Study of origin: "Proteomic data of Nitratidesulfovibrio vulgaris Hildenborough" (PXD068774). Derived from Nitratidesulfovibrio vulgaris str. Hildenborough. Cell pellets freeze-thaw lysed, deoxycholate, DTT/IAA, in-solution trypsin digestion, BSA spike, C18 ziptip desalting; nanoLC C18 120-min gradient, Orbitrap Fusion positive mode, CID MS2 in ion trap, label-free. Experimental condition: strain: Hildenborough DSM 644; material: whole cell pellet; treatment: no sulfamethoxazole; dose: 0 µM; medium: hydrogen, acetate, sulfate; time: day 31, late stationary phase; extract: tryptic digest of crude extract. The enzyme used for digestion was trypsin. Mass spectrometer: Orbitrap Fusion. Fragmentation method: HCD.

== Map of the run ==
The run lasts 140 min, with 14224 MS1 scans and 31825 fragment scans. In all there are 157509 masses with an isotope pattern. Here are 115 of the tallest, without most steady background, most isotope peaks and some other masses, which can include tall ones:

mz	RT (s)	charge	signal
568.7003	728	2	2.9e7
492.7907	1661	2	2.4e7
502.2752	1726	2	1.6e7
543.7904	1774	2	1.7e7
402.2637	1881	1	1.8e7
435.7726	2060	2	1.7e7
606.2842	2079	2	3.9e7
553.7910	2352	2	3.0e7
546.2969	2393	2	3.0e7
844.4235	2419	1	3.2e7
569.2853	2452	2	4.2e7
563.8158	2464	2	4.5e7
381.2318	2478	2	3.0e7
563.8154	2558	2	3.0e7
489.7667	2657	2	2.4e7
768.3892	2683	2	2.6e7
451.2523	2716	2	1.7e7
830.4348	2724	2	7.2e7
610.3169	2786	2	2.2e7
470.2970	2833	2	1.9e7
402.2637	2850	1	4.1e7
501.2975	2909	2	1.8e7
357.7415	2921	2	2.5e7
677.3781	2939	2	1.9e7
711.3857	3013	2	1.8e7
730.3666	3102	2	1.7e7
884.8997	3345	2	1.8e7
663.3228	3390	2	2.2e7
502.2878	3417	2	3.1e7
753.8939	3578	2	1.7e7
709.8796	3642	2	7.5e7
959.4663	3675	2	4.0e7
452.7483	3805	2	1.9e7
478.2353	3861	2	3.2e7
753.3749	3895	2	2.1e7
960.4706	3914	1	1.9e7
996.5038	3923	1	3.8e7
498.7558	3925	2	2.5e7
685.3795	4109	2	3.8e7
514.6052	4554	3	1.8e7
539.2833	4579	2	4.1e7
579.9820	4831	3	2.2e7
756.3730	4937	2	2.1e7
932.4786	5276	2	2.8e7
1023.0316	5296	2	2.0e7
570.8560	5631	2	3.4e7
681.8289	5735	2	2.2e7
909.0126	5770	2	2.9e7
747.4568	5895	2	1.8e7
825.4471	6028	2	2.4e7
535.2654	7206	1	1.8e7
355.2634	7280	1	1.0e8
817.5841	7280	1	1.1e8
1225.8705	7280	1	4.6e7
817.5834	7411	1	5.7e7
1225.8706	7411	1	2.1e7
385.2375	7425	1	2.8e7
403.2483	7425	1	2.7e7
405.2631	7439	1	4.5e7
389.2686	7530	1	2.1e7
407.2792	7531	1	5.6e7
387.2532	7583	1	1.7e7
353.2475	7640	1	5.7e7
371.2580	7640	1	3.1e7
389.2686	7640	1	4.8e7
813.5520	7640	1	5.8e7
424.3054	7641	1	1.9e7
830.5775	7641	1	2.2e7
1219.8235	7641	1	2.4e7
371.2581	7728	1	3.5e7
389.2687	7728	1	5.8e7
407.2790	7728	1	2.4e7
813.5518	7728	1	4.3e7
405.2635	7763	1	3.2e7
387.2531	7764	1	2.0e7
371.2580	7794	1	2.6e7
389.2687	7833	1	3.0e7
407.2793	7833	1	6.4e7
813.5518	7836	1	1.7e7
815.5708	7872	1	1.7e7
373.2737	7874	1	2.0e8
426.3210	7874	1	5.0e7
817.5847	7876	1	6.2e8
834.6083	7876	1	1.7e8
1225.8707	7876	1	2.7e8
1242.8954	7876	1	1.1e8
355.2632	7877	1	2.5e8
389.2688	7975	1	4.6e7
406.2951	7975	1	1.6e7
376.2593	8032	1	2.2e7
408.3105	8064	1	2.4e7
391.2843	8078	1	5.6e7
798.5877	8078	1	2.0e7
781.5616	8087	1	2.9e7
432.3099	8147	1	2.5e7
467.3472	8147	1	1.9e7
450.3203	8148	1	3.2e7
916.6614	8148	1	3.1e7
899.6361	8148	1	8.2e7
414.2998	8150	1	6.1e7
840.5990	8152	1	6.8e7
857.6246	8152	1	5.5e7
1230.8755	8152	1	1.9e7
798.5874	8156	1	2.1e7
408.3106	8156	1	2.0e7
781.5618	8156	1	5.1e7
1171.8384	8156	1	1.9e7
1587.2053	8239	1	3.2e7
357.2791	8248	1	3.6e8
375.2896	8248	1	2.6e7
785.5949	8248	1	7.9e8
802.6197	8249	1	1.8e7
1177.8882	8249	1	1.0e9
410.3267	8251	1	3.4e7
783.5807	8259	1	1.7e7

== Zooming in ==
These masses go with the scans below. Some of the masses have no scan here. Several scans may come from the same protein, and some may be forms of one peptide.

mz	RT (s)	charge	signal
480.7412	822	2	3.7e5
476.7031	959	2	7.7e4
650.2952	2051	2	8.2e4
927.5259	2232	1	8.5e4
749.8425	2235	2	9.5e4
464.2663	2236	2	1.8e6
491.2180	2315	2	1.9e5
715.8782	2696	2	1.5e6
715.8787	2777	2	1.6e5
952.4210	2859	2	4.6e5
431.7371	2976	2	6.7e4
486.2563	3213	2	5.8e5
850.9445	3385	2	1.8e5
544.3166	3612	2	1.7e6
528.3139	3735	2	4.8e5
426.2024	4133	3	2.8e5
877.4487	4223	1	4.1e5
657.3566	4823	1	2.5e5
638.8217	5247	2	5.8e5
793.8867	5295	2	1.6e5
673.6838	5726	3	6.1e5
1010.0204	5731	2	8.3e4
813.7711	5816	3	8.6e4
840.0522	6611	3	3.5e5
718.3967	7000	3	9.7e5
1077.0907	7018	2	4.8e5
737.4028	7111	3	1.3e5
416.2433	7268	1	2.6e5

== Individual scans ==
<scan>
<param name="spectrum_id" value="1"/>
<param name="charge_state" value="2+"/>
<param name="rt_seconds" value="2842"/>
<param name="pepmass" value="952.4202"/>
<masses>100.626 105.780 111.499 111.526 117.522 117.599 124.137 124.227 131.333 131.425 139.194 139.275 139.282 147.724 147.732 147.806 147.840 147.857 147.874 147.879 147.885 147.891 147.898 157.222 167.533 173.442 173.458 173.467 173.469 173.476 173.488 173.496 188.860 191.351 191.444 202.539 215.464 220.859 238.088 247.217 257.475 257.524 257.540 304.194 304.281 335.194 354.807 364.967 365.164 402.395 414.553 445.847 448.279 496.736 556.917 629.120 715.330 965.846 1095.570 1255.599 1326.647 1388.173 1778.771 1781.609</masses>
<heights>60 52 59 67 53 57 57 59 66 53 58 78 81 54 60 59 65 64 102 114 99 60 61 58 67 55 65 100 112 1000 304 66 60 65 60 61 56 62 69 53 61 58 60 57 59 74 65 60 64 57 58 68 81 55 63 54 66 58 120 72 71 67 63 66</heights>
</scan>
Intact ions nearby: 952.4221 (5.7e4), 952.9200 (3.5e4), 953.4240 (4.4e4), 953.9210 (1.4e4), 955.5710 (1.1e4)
Explained peaks:
- 1095.570: y10
- 448.279: y4
- 335.194: y3
- 1255.599: y11
- 1326.647: y12
Peptide: ATMNC[Carbamidomethyl]AC[Carbamidomethyl]GYQAEVLSTK
P(correct): 0.90
From: Large ribosomal subunit protein bL31 (rpmE, Q727E3)

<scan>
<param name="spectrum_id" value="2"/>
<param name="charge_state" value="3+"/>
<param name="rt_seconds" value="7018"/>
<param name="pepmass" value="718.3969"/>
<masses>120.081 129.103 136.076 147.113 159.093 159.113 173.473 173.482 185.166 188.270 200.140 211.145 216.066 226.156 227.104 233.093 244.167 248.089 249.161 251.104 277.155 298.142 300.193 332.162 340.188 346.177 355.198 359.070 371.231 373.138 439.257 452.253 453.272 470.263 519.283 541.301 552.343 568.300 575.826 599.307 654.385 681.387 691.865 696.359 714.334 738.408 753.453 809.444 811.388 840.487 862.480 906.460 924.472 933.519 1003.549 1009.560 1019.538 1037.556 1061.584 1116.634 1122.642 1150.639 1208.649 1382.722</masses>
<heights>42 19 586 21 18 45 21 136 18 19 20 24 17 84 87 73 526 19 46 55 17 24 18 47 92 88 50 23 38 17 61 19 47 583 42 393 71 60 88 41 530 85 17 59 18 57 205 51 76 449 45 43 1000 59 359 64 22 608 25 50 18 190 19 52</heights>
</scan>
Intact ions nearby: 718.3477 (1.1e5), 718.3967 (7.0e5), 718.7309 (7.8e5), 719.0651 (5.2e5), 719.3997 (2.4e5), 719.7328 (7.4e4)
Explained peaks:
- 924.472: b9
- 1037.556: b10
- 136.076: imm. Y
- 470.263: y4
- 654.385: y6
- 244.167: y2
- 840.487: y8
- 541.301: y5
- 1003.549: y9
- 753.453: y7
- 1150.639: b11
- 340.188: PLE internal
- 227.104: PE internal
- 681.387: b6
- 226.156: y2-H2O
- 233.093: YS-H2O internal
- 552.343: b5
- 1009.560: a10
- 439.257: PLEV internal
- 568.300: PLEVE internal
- 738.408: b7
- 251.104: YS internal
- 1382.722: b13-H2O
- 809.444: b8
- 355.198: y3-H2O
- 1116.634: y10
- 453.272: b4
- 249.161: LY-CO internal
- 906.460: b9-H2O
- 371.231: SVIA internal
- 211.145: b2
- 298.142: APE internal
- 1019.538: b10-H2O
- 147.113: y1
- 129.103: y1-H2O
- 452.253: y4-H2O
- 1122.642: a11
- 300.193: SVI internal
- 373.138: EGAD internal
- 277.155: LY internal
Peptide: IPLEVEGADILYSVIAPEPK
P(correct): 0.99
From: Ferredoxin, 4Fe-4S, putative (DVU_0264, Q72FF0)

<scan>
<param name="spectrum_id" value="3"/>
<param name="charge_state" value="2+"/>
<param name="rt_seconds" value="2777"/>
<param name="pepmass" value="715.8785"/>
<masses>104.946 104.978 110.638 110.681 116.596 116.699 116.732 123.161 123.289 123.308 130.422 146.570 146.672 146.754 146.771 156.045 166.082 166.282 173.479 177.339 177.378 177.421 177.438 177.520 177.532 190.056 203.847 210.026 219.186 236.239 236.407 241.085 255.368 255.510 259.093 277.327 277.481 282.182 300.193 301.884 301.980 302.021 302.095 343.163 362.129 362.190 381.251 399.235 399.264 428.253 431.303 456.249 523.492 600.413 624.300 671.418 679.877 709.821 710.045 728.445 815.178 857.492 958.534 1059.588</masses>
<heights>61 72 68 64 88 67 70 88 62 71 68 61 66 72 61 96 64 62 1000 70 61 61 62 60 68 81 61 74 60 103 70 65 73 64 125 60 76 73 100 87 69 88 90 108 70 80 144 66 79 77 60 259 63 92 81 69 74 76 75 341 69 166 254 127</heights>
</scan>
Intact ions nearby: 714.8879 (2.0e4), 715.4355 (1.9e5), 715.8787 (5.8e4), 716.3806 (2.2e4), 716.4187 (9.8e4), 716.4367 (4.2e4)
Explained peaks:
- 728.445: y8
- 958.534: y10
- 857.492: y9
- 1059.588: y11
- 259.093: b2
- 671.418: y7
- 241.085: b2-H2O
Peptide: EELTTEGGLVVAGR
P(correct): 0.90
From: Pyridoxine 5'-phosphate synthase (pdxJ, Q3V891)

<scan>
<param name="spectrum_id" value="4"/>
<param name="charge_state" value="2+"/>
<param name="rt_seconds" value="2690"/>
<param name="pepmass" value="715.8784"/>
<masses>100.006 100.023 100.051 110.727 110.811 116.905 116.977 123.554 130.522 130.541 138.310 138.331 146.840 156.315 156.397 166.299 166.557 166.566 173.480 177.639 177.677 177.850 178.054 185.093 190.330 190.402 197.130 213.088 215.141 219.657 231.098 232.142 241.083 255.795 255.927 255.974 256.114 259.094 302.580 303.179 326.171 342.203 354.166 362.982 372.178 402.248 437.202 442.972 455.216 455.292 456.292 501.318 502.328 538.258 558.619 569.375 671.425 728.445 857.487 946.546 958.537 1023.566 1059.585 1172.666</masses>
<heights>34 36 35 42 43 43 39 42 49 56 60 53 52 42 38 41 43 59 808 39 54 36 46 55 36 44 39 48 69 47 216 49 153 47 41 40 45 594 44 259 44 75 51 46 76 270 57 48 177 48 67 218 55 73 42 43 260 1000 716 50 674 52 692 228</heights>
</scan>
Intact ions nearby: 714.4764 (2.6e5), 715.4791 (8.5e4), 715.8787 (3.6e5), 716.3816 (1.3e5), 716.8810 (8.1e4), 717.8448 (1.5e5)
Same precursor as scan 3. Shared peaks include scan 3's b2, y7, y8, y9, y10 and y11.
Explained peaks:
- 728.445: y8
- 857.487: y9
- 1059.585: y11
- 958.537: y10
- 259.094: b2
- 402.248: y4
- 671.425: y7
- 303.179: y3
- 1172.666: y12
- 501.318: y5
- 231.098: a2
- 455.216: b4-H2O
- 241.083: b2-H2O
- 372.178: b3
- 215.141: LT internal
- 354.166: b3-H2O
- 232.142: y2
- 197.130: LT-H2O internal
Peptide: EELTTEGGLVVAGR
P(correct): 0.99
From: Pyridoxine 5'-phosphate synthase (pdxJ, Q3V891)

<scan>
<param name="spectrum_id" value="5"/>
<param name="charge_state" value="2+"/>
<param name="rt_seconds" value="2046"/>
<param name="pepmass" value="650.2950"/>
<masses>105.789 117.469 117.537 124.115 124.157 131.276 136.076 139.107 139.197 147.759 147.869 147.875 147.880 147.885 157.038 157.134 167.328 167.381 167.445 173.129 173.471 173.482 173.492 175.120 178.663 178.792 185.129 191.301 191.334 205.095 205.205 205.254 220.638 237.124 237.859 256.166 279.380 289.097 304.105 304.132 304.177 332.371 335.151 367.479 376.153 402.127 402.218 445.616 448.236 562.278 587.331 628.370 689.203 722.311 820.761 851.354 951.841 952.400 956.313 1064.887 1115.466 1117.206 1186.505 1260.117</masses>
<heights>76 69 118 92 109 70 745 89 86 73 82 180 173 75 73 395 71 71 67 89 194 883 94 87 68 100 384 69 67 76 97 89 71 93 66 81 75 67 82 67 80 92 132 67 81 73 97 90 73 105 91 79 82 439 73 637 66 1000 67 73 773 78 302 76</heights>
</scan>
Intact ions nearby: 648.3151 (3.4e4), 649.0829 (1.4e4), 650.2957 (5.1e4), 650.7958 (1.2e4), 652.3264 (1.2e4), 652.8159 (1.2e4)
Explained peaks:
- 952.400: y7
- 1115.466: y8
- 136.076: imm. Y
- 851.354: y6
- 722.311: y5
- 157.134: a2
- 185.129: b2
- 1186.505: y9
- 335.151: y2
- 562.278: y4
- 175.120: y1
- 448.236: y3
Peptide: IAYTEC[Carbamidomethyl]NLC[Carbamidomethyl]R
P(correct): 0.99
From: Ferredoxin, 4Fe-4S, putative (DVU_0264, Q72FF0)

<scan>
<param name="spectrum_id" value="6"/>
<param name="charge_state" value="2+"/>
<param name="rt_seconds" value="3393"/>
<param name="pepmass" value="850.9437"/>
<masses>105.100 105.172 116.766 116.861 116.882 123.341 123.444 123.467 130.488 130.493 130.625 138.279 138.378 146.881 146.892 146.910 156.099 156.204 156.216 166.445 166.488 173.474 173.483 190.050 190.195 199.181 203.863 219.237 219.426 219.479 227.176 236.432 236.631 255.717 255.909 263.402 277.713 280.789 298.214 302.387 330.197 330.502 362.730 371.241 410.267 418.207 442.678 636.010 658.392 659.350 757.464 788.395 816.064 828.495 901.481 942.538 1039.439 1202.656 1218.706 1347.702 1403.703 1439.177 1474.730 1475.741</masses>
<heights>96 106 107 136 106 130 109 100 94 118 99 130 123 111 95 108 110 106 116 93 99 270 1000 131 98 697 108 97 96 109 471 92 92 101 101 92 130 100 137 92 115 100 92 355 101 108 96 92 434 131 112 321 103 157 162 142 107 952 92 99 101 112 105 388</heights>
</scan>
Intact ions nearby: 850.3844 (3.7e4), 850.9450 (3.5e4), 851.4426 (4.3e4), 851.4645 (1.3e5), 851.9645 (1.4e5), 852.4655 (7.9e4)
Explained peaks:
- 199.181: a2
- 227.176: b2
- 788.395: y8
- 901.481: y9
- 298.214: b3
- 659.350: y7
- 418.207: y4
- 1474.730: y15
Peptide: IIAATNTDLEAAVADGR
P(correct): 0.90
From: DNA-binding transcriptional regulator NtrC (DVU_0110, Q72FV3)
Looks chimeric with: LIEGSPYNAVSTVPVR, charge 2, m/z 851.46; its peaks: y3 371.241, y6 658.392, y7 757.464, y8 828.495, y9 942.538, y11 1202.656

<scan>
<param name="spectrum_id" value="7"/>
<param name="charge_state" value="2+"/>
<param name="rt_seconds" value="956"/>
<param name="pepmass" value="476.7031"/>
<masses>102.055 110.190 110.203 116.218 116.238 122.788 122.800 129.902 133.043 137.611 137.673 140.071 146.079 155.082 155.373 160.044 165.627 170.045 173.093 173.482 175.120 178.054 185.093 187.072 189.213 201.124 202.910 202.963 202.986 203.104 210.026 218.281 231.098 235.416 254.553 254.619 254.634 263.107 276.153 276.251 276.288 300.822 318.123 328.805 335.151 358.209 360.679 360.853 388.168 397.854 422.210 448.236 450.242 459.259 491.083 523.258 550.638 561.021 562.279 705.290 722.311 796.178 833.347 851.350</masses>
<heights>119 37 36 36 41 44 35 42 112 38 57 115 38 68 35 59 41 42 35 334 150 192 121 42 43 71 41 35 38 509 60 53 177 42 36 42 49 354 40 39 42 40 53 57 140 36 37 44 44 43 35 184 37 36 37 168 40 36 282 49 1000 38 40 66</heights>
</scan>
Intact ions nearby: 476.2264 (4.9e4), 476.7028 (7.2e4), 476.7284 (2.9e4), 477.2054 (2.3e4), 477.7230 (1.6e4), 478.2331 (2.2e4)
Relative to scan 5, the neutral mass is about 347.18 Da lighter. The peaks in common include that scan's y1, y2, y3, y4, y5 and y6.
Explained peaks:
- 722.311: y5
- 203.104: a2
- 562.279: y4
- 448.236: y3
- 231.098: b2
- 175.120: y1
- 335.151: y2
- 102.055: imm. E
- 133.043: imm. C(cam)
- 851.350: y6
- 318.123: y2-NH3
- 705.290: y5-NH3
- 388.168: C[Carbamidomethyl]NL internal
- 833.347: y6-H2O
Peptide: TEC[Carbamidomethyl]NLC[Carbamidomethyl]R
P(correct): 0.99
From: Ferredoxin, 4Fe-4S, putative (DVU_0264, Q72FF0)

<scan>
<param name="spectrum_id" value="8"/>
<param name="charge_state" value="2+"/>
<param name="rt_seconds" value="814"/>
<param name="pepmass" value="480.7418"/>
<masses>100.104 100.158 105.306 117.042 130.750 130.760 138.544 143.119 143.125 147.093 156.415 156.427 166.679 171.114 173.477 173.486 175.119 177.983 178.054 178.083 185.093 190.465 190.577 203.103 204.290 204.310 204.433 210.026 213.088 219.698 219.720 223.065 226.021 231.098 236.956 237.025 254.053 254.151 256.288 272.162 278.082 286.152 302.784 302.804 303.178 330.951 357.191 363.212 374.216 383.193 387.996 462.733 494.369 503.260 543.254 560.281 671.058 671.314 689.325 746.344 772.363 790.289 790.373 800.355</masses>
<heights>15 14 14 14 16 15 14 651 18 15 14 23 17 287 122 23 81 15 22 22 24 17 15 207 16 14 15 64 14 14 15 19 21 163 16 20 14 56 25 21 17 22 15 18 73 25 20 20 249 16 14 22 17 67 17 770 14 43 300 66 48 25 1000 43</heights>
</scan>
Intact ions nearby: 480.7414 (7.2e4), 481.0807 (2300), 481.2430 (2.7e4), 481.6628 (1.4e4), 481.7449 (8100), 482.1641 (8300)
Explained peaks:
- 790.373: y8
- 560.281: y6
- 143.119: a2
- 689.325: y7
- 171.114: b2
- 374.216: y4
- 203.103: TE-CO internal
- 231.098: TE internal
- 175.119: y1
- 303.178: y3
- 503.260: y5
- 254.151: b3-H2O
- 772.363: y8-H2O
- 671.314: y7-H2O
- 286.152: y3-NH3
- 272.162: b3
- 357.191: y4-NH3
- 543.254: y6-NH3
- 383.193: b4-H2O
- 213.088: TE-H2O internal
Peptide: AVTEGEAGAR
P(correct): 0.99
From: Ferredoxin, 4Fe-4S, putative (DVU_0264, Q72FF0)

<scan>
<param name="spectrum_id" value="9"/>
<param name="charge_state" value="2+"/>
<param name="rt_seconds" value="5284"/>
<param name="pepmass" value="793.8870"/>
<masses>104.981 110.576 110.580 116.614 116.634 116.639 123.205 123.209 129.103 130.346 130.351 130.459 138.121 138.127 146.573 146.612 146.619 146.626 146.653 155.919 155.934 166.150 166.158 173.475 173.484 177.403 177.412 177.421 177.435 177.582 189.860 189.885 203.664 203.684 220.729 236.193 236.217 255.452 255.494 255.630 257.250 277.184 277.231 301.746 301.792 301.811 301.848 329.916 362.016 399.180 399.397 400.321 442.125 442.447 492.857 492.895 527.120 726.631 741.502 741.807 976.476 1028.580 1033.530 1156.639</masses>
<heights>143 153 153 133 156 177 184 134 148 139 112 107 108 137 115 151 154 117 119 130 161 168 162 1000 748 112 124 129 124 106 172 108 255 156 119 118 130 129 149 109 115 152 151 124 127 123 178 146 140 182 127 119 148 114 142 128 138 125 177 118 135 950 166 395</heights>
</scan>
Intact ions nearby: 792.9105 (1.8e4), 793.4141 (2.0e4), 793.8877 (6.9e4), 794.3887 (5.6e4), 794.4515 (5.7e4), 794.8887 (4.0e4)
Explained peaks:
- 1028.580: y9
- 1156.639: y11
- 741.502: y6
Peptide: EGDEGAGDDLLQLVR
P(correct): 0.60
Runners-up: something else (0.40)
From: DNA-binding transcriptional regulator NtrC (DVU_0110, Q72FV3), if the peptide is right

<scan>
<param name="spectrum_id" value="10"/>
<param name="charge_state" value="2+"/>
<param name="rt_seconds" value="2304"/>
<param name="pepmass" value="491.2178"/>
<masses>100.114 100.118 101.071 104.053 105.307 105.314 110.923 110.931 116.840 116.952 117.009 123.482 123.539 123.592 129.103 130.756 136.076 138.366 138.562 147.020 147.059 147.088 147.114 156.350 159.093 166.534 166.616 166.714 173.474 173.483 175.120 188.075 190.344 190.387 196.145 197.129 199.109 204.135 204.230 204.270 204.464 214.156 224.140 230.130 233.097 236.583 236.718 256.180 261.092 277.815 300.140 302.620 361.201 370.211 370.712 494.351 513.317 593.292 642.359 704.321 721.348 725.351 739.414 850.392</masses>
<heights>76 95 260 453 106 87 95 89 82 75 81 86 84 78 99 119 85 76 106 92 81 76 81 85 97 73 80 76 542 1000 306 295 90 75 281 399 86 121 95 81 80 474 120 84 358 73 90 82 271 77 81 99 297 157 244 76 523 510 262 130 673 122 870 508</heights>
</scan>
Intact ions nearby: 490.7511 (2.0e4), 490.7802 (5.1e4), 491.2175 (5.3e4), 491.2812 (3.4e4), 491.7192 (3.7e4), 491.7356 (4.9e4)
Explained peaks:
- 721.348: y5
- 593.292: y4
- 850.392: y6
- 104.053: imm. M
- 233.097: a2
- 175.120: y1
- 361.201: y2
- 261.092: b2
- 101.071: imm. Q
- 704.321: y5-NH3
- 159.093: imm. W
Peptide: MEQTMWR
P(correct): 0.98
From: Ferredoxin, 4Fe-4S, putative (DVU_0264, Q72FF0)

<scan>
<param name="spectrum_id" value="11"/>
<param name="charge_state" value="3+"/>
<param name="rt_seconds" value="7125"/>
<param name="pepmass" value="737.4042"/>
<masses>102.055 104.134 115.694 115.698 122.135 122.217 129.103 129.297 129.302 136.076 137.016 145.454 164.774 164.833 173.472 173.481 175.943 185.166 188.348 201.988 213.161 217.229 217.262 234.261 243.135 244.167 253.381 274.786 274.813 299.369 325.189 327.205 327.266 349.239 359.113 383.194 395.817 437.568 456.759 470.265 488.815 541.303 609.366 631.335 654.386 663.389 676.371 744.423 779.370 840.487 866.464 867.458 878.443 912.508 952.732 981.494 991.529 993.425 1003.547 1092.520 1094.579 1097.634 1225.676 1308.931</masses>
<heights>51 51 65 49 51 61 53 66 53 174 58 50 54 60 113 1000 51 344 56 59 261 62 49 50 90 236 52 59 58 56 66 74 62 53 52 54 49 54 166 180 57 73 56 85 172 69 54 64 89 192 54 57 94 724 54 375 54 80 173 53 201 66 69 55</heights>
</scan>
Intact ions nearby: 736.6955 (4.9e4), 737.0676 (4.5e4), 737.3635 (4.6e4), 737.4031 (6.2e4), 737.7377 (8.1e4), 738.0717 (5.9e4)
Relative to scan 2, the neutral mass is about 57.02 Da heavier. The peaks in common include scan 2's y2, y4, y5, y6, y8 and y9. Shifted by that mass: scan 2's b5 to 609.366, b8 to 866.464, b9 to 981.494, b10 to 1094.579.
Explained peaks:
- 981.494: b9
- 244.167: y2
- 1094.579: b10
- 840.487: y8
- 470.265: y4
- 136.076: imm. Y
- 1003.547: y9
- 654.386: y6
- 541.303: y5
- 609.366: b5
- 866.464: b8
- 129.103: y1-H2O
- 102.055: imm. E
Peptide: [Carbamidomethyl]-IPLEVEGADILYSVIAPEPK
P(correct): 0.65
Runners-up: something else (0.35)
From: Ferredoxin, 4Fe-4S, putative (DVU_0264, Q72FF0), if the peptide is right

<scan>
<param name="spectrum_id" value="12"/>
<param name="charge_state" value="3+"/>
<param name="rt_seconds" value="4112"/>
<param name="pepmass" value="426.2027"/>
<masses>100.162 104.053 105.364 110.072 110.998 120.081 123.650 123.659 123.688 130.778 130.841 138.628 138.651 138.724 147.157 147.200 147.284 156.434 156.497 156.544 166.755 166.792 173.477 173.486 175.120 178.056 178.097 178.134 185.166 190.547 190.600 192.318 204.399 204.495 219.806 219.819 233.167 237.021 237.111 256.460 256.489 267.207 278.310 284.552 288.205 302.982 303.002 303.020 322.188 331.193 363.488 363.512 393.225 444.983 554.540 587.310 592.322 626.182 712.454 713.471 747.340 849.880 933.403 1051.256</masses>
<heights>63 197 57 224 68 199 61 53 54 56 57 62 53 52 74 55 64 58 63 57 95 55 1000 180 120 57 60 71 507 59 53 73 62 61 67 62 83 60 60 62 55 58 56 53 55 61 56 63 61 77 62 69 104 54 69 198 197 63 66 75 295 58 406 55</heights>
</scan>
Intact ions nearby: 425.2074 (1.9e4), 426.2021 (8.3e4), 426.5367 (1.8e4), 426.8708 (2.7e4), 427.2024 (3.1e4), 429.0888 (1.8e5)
Explained peaks:
- 185.166: a2
- 933.403: y8
- 747.340: y6
- 110.072: imm. H
- 120.081: imm. F
- 587.310: y5
- 104.053: imm. M
- 175.120: y1
- 393.225: y3
- 322.188: y2
Peptide: IVMGEC[Carbamidomethyl]GHAFR
P(correct): 0.99
From: Ferredoxin, 4Fe-4S, putative (DVU_0264, Q72FF0)

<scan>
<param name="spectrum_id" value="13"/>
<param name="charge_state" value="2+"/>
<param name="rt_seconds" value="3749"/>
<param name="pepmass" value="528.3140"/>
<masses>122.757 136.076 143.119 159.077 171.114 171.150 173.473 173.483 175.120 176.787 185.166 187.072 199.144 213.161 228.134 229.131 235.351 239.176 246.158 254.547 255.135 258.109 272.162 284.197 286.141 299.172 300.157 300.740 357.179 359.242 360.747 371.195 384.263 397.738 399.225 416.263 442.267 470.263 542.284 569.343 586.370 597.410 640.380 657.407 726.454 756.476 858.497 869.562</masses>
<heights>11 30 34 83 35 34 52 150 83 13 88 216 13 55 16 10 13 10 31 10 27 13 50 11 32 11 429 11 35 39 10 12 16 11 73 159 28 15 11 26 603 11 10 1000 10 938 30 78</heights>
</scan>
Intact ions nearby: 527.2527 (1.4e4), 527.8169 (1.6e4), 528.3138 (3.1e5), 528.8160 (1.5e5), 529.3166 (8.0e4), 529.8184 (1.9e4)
Explained peaks:
- 657.407: y7
- 756.476: y8
- 586.370: y6
- 300.157: b3
- 187.072: b2
- 416.263: y4
- 185.166: IV-CO internal
- 175.120: y1
- 159.077: a2
- 869.562: y9
- 399.225: b4
- 213.161: IV internal
- 272.162: a3
- 359.242: y3
- 171.114: VA internal
- 143.119: VA-CO internal
- 246.158: y2
- 442.267: a5
- 569.343: y6-NH3
- 228.134: VAG internal
- 470.263: b5
- 284.197: AIV internal
- 299.172: AGIG internal
- 229.131: y2-NH3
- 640.380: y7-NH3
Peptide: DAIVAGIGLAR
P(correct): 0.99
From: Pyridoxine 5'-phosphate synthase (pdxJ, Q3V891)

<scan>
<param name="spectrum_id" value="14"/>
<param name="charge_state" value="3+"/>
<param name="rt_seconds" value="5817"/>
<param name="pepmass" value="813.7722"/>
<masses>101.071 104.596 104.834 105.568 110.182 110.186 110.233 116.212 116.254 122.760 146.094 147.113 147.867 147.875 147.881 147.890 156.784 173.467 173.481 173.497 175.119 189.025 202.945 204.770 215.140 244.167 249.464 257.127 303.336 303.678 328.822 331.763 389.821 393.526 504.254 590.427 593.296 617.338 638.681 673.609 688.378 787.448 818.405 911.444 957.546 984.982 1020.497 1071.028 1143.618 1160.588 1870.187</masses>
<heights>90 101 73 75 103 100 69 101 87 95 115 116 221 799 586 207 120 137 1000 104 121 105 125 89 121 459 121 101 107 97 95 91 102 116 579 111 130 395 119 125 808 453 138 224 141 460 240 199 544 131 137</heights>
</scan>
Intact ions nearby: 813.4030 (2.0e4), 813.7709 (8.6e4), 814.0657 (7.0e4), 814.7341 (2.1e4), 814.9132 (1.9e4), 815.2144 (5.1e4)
Explained peaks:
- 688.378: y7
- 504.254: y5
- 1143.618: y12
- 787.448: y8
- 617.338: y6
- 957.546: y10
- 175.119: y1
- 101.071: imm. Q
Peptide: ISVAGGGSGVGVQQVGEGLVAIGNTGR
P(correct): 0.90
From: Phosphate-binding protein (DVU_2667, Q728D6)

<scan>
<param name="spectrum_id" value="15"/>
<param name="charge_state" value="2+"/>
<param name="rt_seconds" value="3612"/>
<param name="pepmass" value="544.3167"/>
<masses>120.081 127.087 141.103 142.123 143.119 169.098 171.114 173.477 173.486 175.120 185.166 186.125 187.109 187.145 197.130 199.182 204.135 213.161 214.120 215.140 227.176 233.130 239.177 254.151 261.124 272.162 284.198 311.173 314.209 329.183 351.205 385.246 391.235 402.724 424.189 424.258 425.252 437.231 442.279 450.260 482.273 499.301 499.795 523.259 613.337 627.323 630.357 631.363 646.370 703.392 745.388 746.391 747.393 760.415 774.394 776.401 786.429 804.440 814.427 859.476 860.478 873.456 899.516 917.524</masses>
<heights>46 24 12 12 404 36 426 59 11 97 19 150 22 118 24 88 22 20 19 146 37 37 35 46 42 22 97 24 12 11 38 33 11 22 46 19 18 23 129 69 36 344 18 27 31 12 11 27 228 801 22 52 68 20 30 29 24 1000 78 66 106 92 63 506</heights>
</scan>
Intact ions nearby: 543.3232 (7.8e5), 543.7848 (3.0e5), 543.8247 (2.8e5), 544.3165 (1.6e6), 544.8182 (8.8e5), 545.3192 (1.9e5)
Explained peaks:
- 804.440: y8
- 703.392: y7
- 917.524: y9
- 171.114: b2
- 143.119: a2
- 499.301: y5
- 646.370: y6
- 215.140: LT internal
- 442.279: y4
- 187.145: LT-CO internal
- 175.120: y1
- 284.198: b3
- 450.260: y9-H2O++
- 899.516: y9-H2O
- 254.151: LTG-H2O internal
- 120.081: imm. F
- 169.098: PA internal
- 482.273: y5-NH3
- 385.246: b4
- 197.130: LT-H2O internal
- 786.429: y8-H2O
- 402.724: y8++
- 272.162: LTG internal
- 213.161: VL internal
- 185.166: VL-CO internal
- 424.258: b5-H2O
- 425.252: y4-NH3
- 499.795: y10-H2O++
- 314.209: VLT internal
- 141.103: PA-CO internal
Peptide: AVLTGFGPAVR
P(correct): 0.99
From: Pyridoxine 5'-phosphate synthase (pdxJ, Q3V891)
Looks chimeric with: NVPYYVFGK, charge 2, m/z 543.78; its peaks: y2 204.135, b2 214.120, b3 311.173, y3 351.205, y5 613.337, y6 776.401, y7 873.456

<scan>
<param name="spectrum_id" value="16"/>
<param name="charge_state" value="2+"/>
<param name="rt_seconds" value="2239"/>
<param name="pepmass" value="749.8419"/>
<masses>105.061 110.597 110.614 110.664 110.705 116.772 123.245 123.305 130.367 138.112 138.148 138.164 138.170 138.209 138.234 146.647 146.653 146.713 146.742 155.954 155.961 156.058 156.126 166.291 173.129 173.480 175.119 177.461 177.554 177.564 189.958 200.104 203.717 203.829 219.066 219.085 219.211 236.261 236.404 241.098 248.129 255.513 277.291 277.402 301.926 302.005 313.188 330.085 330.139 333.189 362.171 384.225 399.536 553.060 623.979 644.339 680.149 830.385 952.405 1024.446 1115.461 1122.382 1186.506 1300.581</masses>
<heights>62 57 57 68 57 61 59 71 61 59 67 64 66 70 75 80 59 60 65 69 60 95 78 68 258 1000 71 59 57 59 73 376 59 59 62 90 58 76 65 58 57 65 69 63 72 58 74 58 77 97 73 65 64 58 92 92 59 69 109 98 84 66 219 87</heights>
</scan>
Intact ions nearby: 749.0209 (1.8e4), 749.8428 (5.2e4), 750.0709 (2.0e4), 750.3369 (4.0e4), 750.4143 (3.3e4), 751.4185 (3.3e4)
Against scan 5, the neutral mass is about 199.09 Da heavier. Recurring here: scan 5's y1, y7, y8 and y9. Moved by the same mass: scan 5's b2 to 384.225 (b4 here).
Explained peaks:
- 200.104: b2
- 1186.506: y9
- 952.405: y7
- 1115.461: y8
- 313.188: b3
- 175.119: y1
- 384.225: b4
Peptide: AQIAYTEC[Carbamidomethyl]NLC[Carbamidomethyl]R
P(correct): 0.75
Runners-up: something else (0.25)
From: Ferredoxin, 4Fe-4S, putative (DVU_0264, Q72FF0), if the peptide is right

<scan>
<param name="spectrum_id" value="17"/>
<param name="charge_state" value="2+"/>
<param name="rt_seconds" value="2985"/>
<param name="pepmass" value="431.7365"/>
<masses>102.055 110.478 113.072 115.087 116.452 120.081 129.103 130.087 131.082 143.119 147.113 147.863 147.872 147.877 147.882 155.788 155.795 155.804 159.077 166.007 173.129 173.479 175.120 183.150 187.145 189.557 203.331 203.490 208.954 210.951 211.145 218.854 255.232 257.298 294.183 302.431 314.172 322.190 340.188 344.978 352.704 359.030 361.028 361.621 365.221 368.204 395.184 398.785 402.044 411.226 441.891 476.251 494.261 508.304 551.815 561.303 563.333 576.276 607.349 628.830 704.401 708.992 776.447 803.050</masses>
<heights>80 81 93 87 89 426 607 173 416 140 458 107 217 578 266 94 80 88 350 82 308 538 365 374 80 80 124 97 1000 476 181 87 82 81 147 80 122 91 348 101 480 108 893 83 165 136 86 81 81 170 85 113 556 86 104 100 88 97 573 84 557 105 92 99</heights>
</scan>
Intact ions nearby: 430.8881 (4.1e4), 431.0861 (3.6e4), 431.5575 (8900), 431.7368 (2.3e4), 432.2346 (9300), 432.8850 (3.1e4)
Explained peaks:
- 129.103: y1-H2O
- 607.349: y5
- 704.401: y6
- 494.261: y4
- 352.704: y6++
- 147.113: y1
- 120.081: imm. F
- 131.082: a2
- 159.077: b2
- 340.188: PLE internal
- 130.087: y1-NH3
- 411.226: PLEA internal
- 365.221: y3
- 294.183: y2
- 314.172: LEA internal
- 476.251: y4-H2O
- 102.055: imm. E
Peptide: ASPLEAFK
P(correct): 0.99
From: Phosphate-binding protein (DVU_2667, Q728D6)

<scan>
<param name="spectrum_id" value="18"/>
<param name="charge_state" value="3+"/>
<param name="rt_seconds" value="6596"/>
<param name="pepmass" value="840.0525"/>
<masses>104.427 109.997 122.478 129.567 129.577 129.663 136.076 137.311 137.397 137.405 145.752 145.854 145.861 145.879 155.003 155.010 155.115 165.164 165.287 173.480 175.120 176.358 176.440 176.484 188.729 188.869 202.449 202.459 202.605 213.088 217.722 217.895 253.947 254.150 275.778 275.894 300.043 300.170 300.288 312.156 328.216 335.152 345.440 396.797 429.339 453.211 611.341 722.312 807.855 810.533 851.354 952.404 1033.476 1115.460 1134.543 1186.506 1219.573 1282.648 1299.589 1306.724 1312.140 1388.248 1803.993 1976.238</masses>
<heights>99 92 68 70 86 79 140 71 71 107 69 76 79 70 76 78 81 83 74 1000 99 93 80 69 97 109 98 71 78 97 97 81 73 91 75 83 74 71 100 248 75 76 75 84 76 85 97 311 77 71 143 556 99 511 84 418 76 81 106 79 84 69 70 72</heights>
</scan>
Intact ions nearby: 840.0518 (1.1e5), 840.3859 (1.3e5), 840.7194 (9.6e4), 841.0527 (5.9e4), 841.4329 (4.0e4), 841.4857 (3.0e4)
Compared with scan 5, this peptide measures about 1218.56 Da heavier. Shared peaks include scan 5's y1, y2, y5, y6, y7, y8 and y9.
Explained peaks:
- 952.404: y7
- 1115.460: y8
- 1186.506: y9
- 722.312: y5
- 312.156: PDV internal
- 851.354: y6
- 136.076: imm. Y
- 1299.589: y10
- 175.120: y1
- 611.341: b6
- 335.152: y2
- 1219.573: b11
Peptide: VSPDVIYDMAQIAYTEC[Carbamidomethyl]NLC[Carbamidomethyl]R
P(correct): 0.90
From: Ferredoxin, 4Fe-4S, putative (DVU_0264, Q72FF0)

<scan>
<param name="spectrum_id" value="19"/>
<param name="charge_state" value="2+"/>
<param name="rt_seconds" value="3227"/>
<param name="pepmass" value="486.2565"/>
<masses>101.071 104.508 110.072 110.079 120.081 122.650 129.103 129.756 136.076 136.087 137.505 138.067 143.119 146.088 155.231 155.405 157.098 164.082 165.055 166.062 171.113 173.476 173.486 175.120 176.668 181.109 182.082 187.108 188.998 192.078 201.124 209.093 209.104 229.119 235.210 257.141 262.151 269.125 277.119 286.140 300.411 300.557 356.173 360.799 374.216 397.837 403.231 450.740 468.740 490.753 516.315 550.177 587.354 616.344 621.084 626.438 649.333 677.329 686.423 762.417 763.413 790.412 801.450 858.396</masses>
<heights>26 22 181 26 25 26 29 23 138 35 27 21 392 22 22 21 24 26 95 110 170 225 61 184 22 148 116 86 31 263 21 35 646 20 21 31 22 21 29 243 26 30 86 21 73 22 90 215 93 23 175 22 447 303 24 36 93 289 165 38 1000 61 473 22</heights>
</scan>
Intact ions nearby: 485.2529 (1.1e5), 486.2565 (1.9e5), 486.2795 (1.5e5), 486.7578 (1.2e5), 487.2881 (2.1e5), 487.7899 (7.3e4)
Explained peaks:
- 763.413: y6
- 209.104: b2
- 616.344: y5
- 450.740: y7++
- 175.120: y1
- 110.072: imm. H
- 181.109: a2
- 356.173: b3
- 374.216: y3
- 101.071: imm. Q
- 120.081: imm. F
Peptide: AHFELAQR
P(correct): 0.95
From: Ferredoxin, 4Fe-4S, putative (DVU_0264, Q72FF0)

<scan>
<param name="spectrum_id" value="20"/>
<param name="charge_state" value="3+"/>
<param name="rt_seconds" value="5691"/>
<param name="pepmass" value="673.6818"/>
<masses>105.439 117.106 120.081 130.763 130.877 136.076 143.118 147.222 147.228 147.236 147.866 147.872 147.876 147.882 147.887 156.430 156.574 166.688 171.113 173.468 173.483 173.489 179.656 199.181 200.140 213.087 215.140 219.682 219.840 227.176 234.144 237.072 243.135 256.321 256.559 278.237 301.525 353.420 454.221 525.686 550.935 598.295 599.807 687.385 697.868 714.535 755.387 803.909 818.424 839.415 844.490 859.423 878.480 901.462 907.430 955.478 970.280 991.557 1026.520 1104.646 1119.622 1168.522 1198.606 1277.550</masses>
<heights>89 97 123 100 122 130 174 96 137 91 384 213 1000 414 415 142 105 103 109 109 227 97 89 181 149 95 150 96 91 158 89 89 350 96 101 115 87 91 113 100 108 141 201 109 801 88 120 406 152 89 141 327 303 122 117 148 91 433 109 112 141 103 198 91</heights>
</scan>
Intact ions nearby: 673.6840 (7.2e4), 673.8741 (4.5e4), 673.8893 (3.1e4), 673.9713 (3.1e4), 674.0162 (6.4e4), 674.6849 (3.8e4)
Explained peaks:
- 697.868: y14++
- 803.909: y16++
- 859.423: y17-H2O++
- 599.807: y12++
- 1198.606: y12
- 143.118: a2
- 818.424: y8
- 955.478: y9
- 755.387: y15++
- 171.113: b2
- 1026.520: y10
- 687.385: y7
Peptide: LGIEPDPVTAAHMAELAGAR
P(correct): 0.90
From: Pyridoxine 5'-phosphate synthase (pdxJ, Q3V891)

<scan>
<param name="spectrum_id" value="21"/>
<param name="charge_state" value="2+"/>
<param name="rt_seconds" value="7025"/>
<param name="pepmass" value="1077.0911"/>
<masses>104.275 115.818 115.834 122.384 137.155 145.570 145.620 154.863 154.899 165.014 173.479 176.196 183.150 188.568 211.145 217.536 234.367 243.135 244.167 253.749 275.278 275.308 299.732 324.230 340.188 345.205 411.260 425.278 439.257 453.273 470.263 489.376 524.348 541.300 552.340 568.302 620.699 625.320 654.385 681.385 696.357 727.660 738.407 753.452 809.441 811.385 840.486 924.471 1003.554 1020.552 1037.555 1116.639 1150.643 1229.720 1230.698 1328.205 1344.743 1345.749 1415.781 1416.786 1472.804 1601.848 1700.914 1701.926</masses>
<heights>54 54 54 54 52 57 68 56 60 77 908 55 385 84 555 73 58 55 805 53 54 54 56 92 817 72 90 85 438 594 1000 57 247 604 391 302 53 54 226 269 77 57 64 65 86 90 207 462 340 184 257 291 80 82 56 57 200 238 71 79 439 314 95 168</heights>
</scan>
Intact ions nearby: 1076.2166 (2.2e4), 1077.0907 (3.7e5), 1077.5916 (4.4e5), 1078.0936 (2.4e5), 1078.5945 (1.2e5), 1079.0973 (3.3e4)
The same neutral mass as scan 2, at another charge and at about the same time. Recurring here: scan 2's y2, y4, y5, y6, y7, y8, y9 and y10.
Explained peaks:
- 470.263: y4
- 340.188: PLE internal
- 244.167: y2
- 541.300: y5
- 453.273: b4
- 211.145: b2
- 924.471: b9
- 1472.804: y14
- 439.257: PLEV internal
- 552.340: b5
- 183.150: a2
- 1003.554: y9
- 1601.848: y15
- 568.302: PLEVE internal
- 1116.639: y10
- 681.385: b6
- 1037.555: b10
- 524.348: a5
- 1345.749: y12 isotope
- 654.385: y6
- 840.486: y8
- 1344.743: y12
- 1020.552: y19++
- 1701.926: y16 isotope
- 1700.914: y16
- 324.230: b3
- 809.441: b8
- 425.278: a4
- 1229.720: y11
- 1150.643: b11
- 1416.786: y13 isotope
- 1415.781: y13
- 753.452: y7
- 738.407: b7
- 243.135: LE internal
- 625.320: PLEVEG internal
Peptide: IPLEVEGADILYSVIAPEPK
P(correct): 0.99
From: Ferredoxin, 4Fe-4S, putative (DVU_0264, Q72FF0)

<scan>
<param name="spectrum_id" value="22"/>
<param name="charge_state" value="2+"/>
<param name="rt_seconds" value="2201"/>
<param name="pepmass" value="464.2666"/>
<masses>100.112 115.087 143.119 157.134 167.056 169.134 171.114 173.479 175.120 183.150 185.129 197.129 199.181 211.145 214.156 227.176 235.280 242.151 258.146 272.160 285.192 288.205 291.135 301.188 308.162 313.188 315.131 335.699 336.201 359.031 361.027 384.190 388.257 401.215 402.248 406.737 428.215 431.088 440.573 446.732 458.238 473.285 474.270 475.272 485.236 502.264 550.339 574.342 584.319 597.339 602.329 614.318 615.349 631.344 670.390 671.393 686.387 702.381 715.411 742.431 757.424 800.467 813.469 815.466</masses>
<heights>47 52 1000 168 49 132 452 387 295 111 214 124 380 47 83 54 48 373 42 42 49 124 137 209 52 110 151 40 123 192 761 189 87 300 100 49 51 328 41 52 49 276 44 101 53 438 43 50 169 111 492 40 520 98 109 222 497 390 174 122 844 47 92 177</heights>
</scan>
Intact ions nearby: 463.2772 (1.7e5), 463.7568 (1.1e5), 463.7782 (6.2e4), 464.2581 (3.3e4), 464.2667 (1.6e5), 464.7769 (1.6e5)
Explained peaks:
- 143.119: a2
- 757.424: y7
- 615.349: y5
- 686.387: y6
- 171.114: b2
- 502.264: y4
- 242.151: b3
- 401.215: y3
- 175.120: y1
- 185.129: IA internal
- 384.190: y3-NH3
- 157.134: IA-CO internal
- 597.339: y5-H2O
- 313.188: b4
- 214.156: a3
- 485.236: y4-NH3
- 285.192: a4
Peptide: GIAALTPER
P(correct): 0.99
From: Ferredoxin, 4Fe-4S, putative (DVU_0264, Q72FF0)
Looks chimeric with: LLAQDLQK, charge 2, m/z 464.78; its peaks: b2 227.176, y3 388.257, y5 631.344, y6 702.381, y7 815.466

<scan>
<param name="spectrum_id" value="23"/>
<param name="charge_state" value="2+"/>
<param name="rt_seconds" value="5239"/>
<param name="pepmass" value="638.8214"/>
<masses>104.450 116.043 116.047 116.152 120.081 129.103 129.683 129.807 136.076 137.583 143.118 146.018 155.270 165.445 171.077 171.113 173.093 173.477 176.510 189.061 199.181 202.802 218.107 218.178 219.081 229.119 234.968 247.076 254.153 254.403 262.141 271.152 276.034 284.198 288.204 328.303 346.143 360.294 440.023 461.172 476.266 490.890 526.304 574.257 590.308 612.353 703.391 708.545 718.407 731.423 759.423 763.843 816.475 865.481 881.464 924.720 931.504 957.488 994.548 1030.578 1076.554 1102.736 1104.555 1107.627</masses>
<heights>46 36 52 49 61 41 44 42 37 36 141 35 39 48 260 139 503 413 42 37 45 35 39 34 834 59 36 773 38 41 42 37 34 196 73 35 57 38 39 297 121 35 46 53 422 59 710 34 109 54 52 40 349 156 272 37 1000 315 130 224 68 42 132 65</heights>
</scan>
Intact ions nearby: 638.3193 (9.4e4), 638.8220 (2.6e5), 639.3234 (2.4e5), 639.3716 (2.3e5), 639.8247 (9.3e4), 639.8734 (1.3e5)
Explained peaks:
- 931.504: y8
- 219.081: a2
- 247.076: b2
- 703.391: y6
- 173.093: y2
- 590.308: y5
- 816.475: y7
- 957.488: b8
- 461.172: b4
- 1030.578: y9
- 1104.555: b9
- 476.266: y4
- 1076.554: a9
- 120.081: imm. F
- 229.119: DI internal
- 346.143: b3
- 574.257: b5
- 271.152: NR internal
Peptide: DMVDIINRFPG
P(correct): 0.99
From: Pyridoxine 5'-phosphate synthase (pdxJ, Q3V891)
Looks chimeric with: AVLLYLETIDK, charge 2, m/z 639.37; its peaks: b2 171.113, y2 262.141, b3 284.198, y7 881.464, y8 994.548, y9 1107.627

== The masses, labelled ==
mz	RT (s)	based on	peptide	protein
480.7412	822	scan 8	AVTEGEAGAR	Ferredoxin, 4Fe-4S, putative (Q72FF0)
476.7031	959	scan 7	TEC[Carbamidomethyl]NLC[Carbamidomethyl]R	Ferredoxin, 4Fe-4S, putative (Q72FF0)
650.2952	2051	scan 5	IAYTEC[Carbamidomethyl]NLC[Carbamidomethyl]R	Ferredoxin, 4Fe-4S, putative (Q72FF0)
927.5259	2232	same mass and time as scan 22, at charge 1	GIAALTPER	Ferredoxin, 4Fe-4S, putative (Q72FF0)
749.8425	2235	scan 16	AQIAYTEC[Carbamidomethyl]NLC[Carbamidomethyl]R (uncertain)	Ferredoxin, 4Fe-4S, putative (Q72FF0), if the peptide is right
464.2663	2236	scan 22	GIAALTPER	Ferredoxin, 4Fe-4S, putative (Q72FF0)
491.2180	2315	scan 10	MEQTMWR	Ferredoxin, 4Fe-4S, putative (Q72FF0)
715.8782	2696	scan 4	EELTTEGGLVVAGR	pdxJ
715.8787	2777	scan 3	EELTTEGGLVVAGR	pdxJ
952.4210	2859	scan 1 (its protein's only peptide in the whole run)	ATMNC[Carbamidomethyl]AC[Carbamidomethyl]GYQAEVLSTK	rpmE (rests on one peptide)
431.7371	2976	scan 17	ASPLEAFK	Phosphate-binding protein (Q728D6)
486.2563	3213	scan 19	AHFELAQR	Ferredoxin, 4Fe-4S, putative (Q72FF0)
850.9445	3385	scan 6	IIAATNTDLEAAVADGR	DNA-binding transcriptional regulator NtrC (Q72FV3)
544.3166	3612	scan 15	AVLTGFGPAVR	pdxJ
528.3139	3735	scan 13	DAIVAGIGLAR	pdxJ
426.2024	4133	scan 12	IVMGEC[Carbamidomethyl]GHAFR	Ferredoxin, 4Fe-4S, putative (Q72FF0)
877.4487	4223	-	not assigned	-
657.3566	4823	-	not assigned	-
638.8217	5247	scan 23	DMVDIINRFPG	pdxJ
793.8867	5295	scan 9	EGDEGAGDDLLQLVR (uncertain)	DNA-binding transcriptional regulator NtrC (Q72FV3), if the peptide is right
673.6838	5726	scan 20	LGIEPDPVTAAHMAELAGAR	pdxJ
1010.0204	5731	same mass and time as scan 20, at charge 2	LGIEPDPVTAAHMAELAGAR	pdxJ
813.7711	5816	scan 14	ISVAGGGSGVGVQQVGEGLVAIGNTGR	Phosphate-binding protein (Q728D6)
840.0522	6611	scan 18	VSPDVIYDMAQIAYTEC[Carbamidomethyl]NLC[Carbamidomethyl]R	Ferredoxin, 4Fe-4S, putative (Q72FF0)
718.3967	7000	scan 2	IPLEVEGADILYSVIAPEPK	Ferredoxin, 4Fe-4S, putative (Q72FF0)
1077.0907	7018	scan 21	IPLEVEGADILYSVIAPEPK	Ferredoxin, 4Fe-4S, putative (Q72FF0)
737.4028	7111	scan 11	[Carbamidomethyl]-IPLEVEGADILYSVIAPEPK (uncertain)	Ferredoxin, 4Fe-4S, putative (Q72FF0), if the peptide is right
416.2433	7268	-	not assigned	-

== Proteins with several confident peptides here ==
- Scans 2, 5, 7, 8, 10, 12, 18, 19, 21 and 22: 9 peptides of Ferredoxin, 4Fe-4S, putative (DVU_0264, Q72FF0). These scans cover residues 16-24, 31-40, 76-82, 90-110, 184-203, 252-259 and 265-275 of its 439 residues. Scans 11 and 16 may belong here too.
- Scans 3, 4, 13, 15, 20 and 23: 5 peptides of Pyridoxine 5'-phosphate synthase (pdxJ, Q3V891). These scans cover residues 19-38, 97-110, 171-181 and 220-241 of its 241 residues.
- Scans 14 and 17: 2 peptides of Phosphate-binding protein (DVU_2667, Q728D6). These scans cover residues 39-46 and 80-106 of its 292 residues.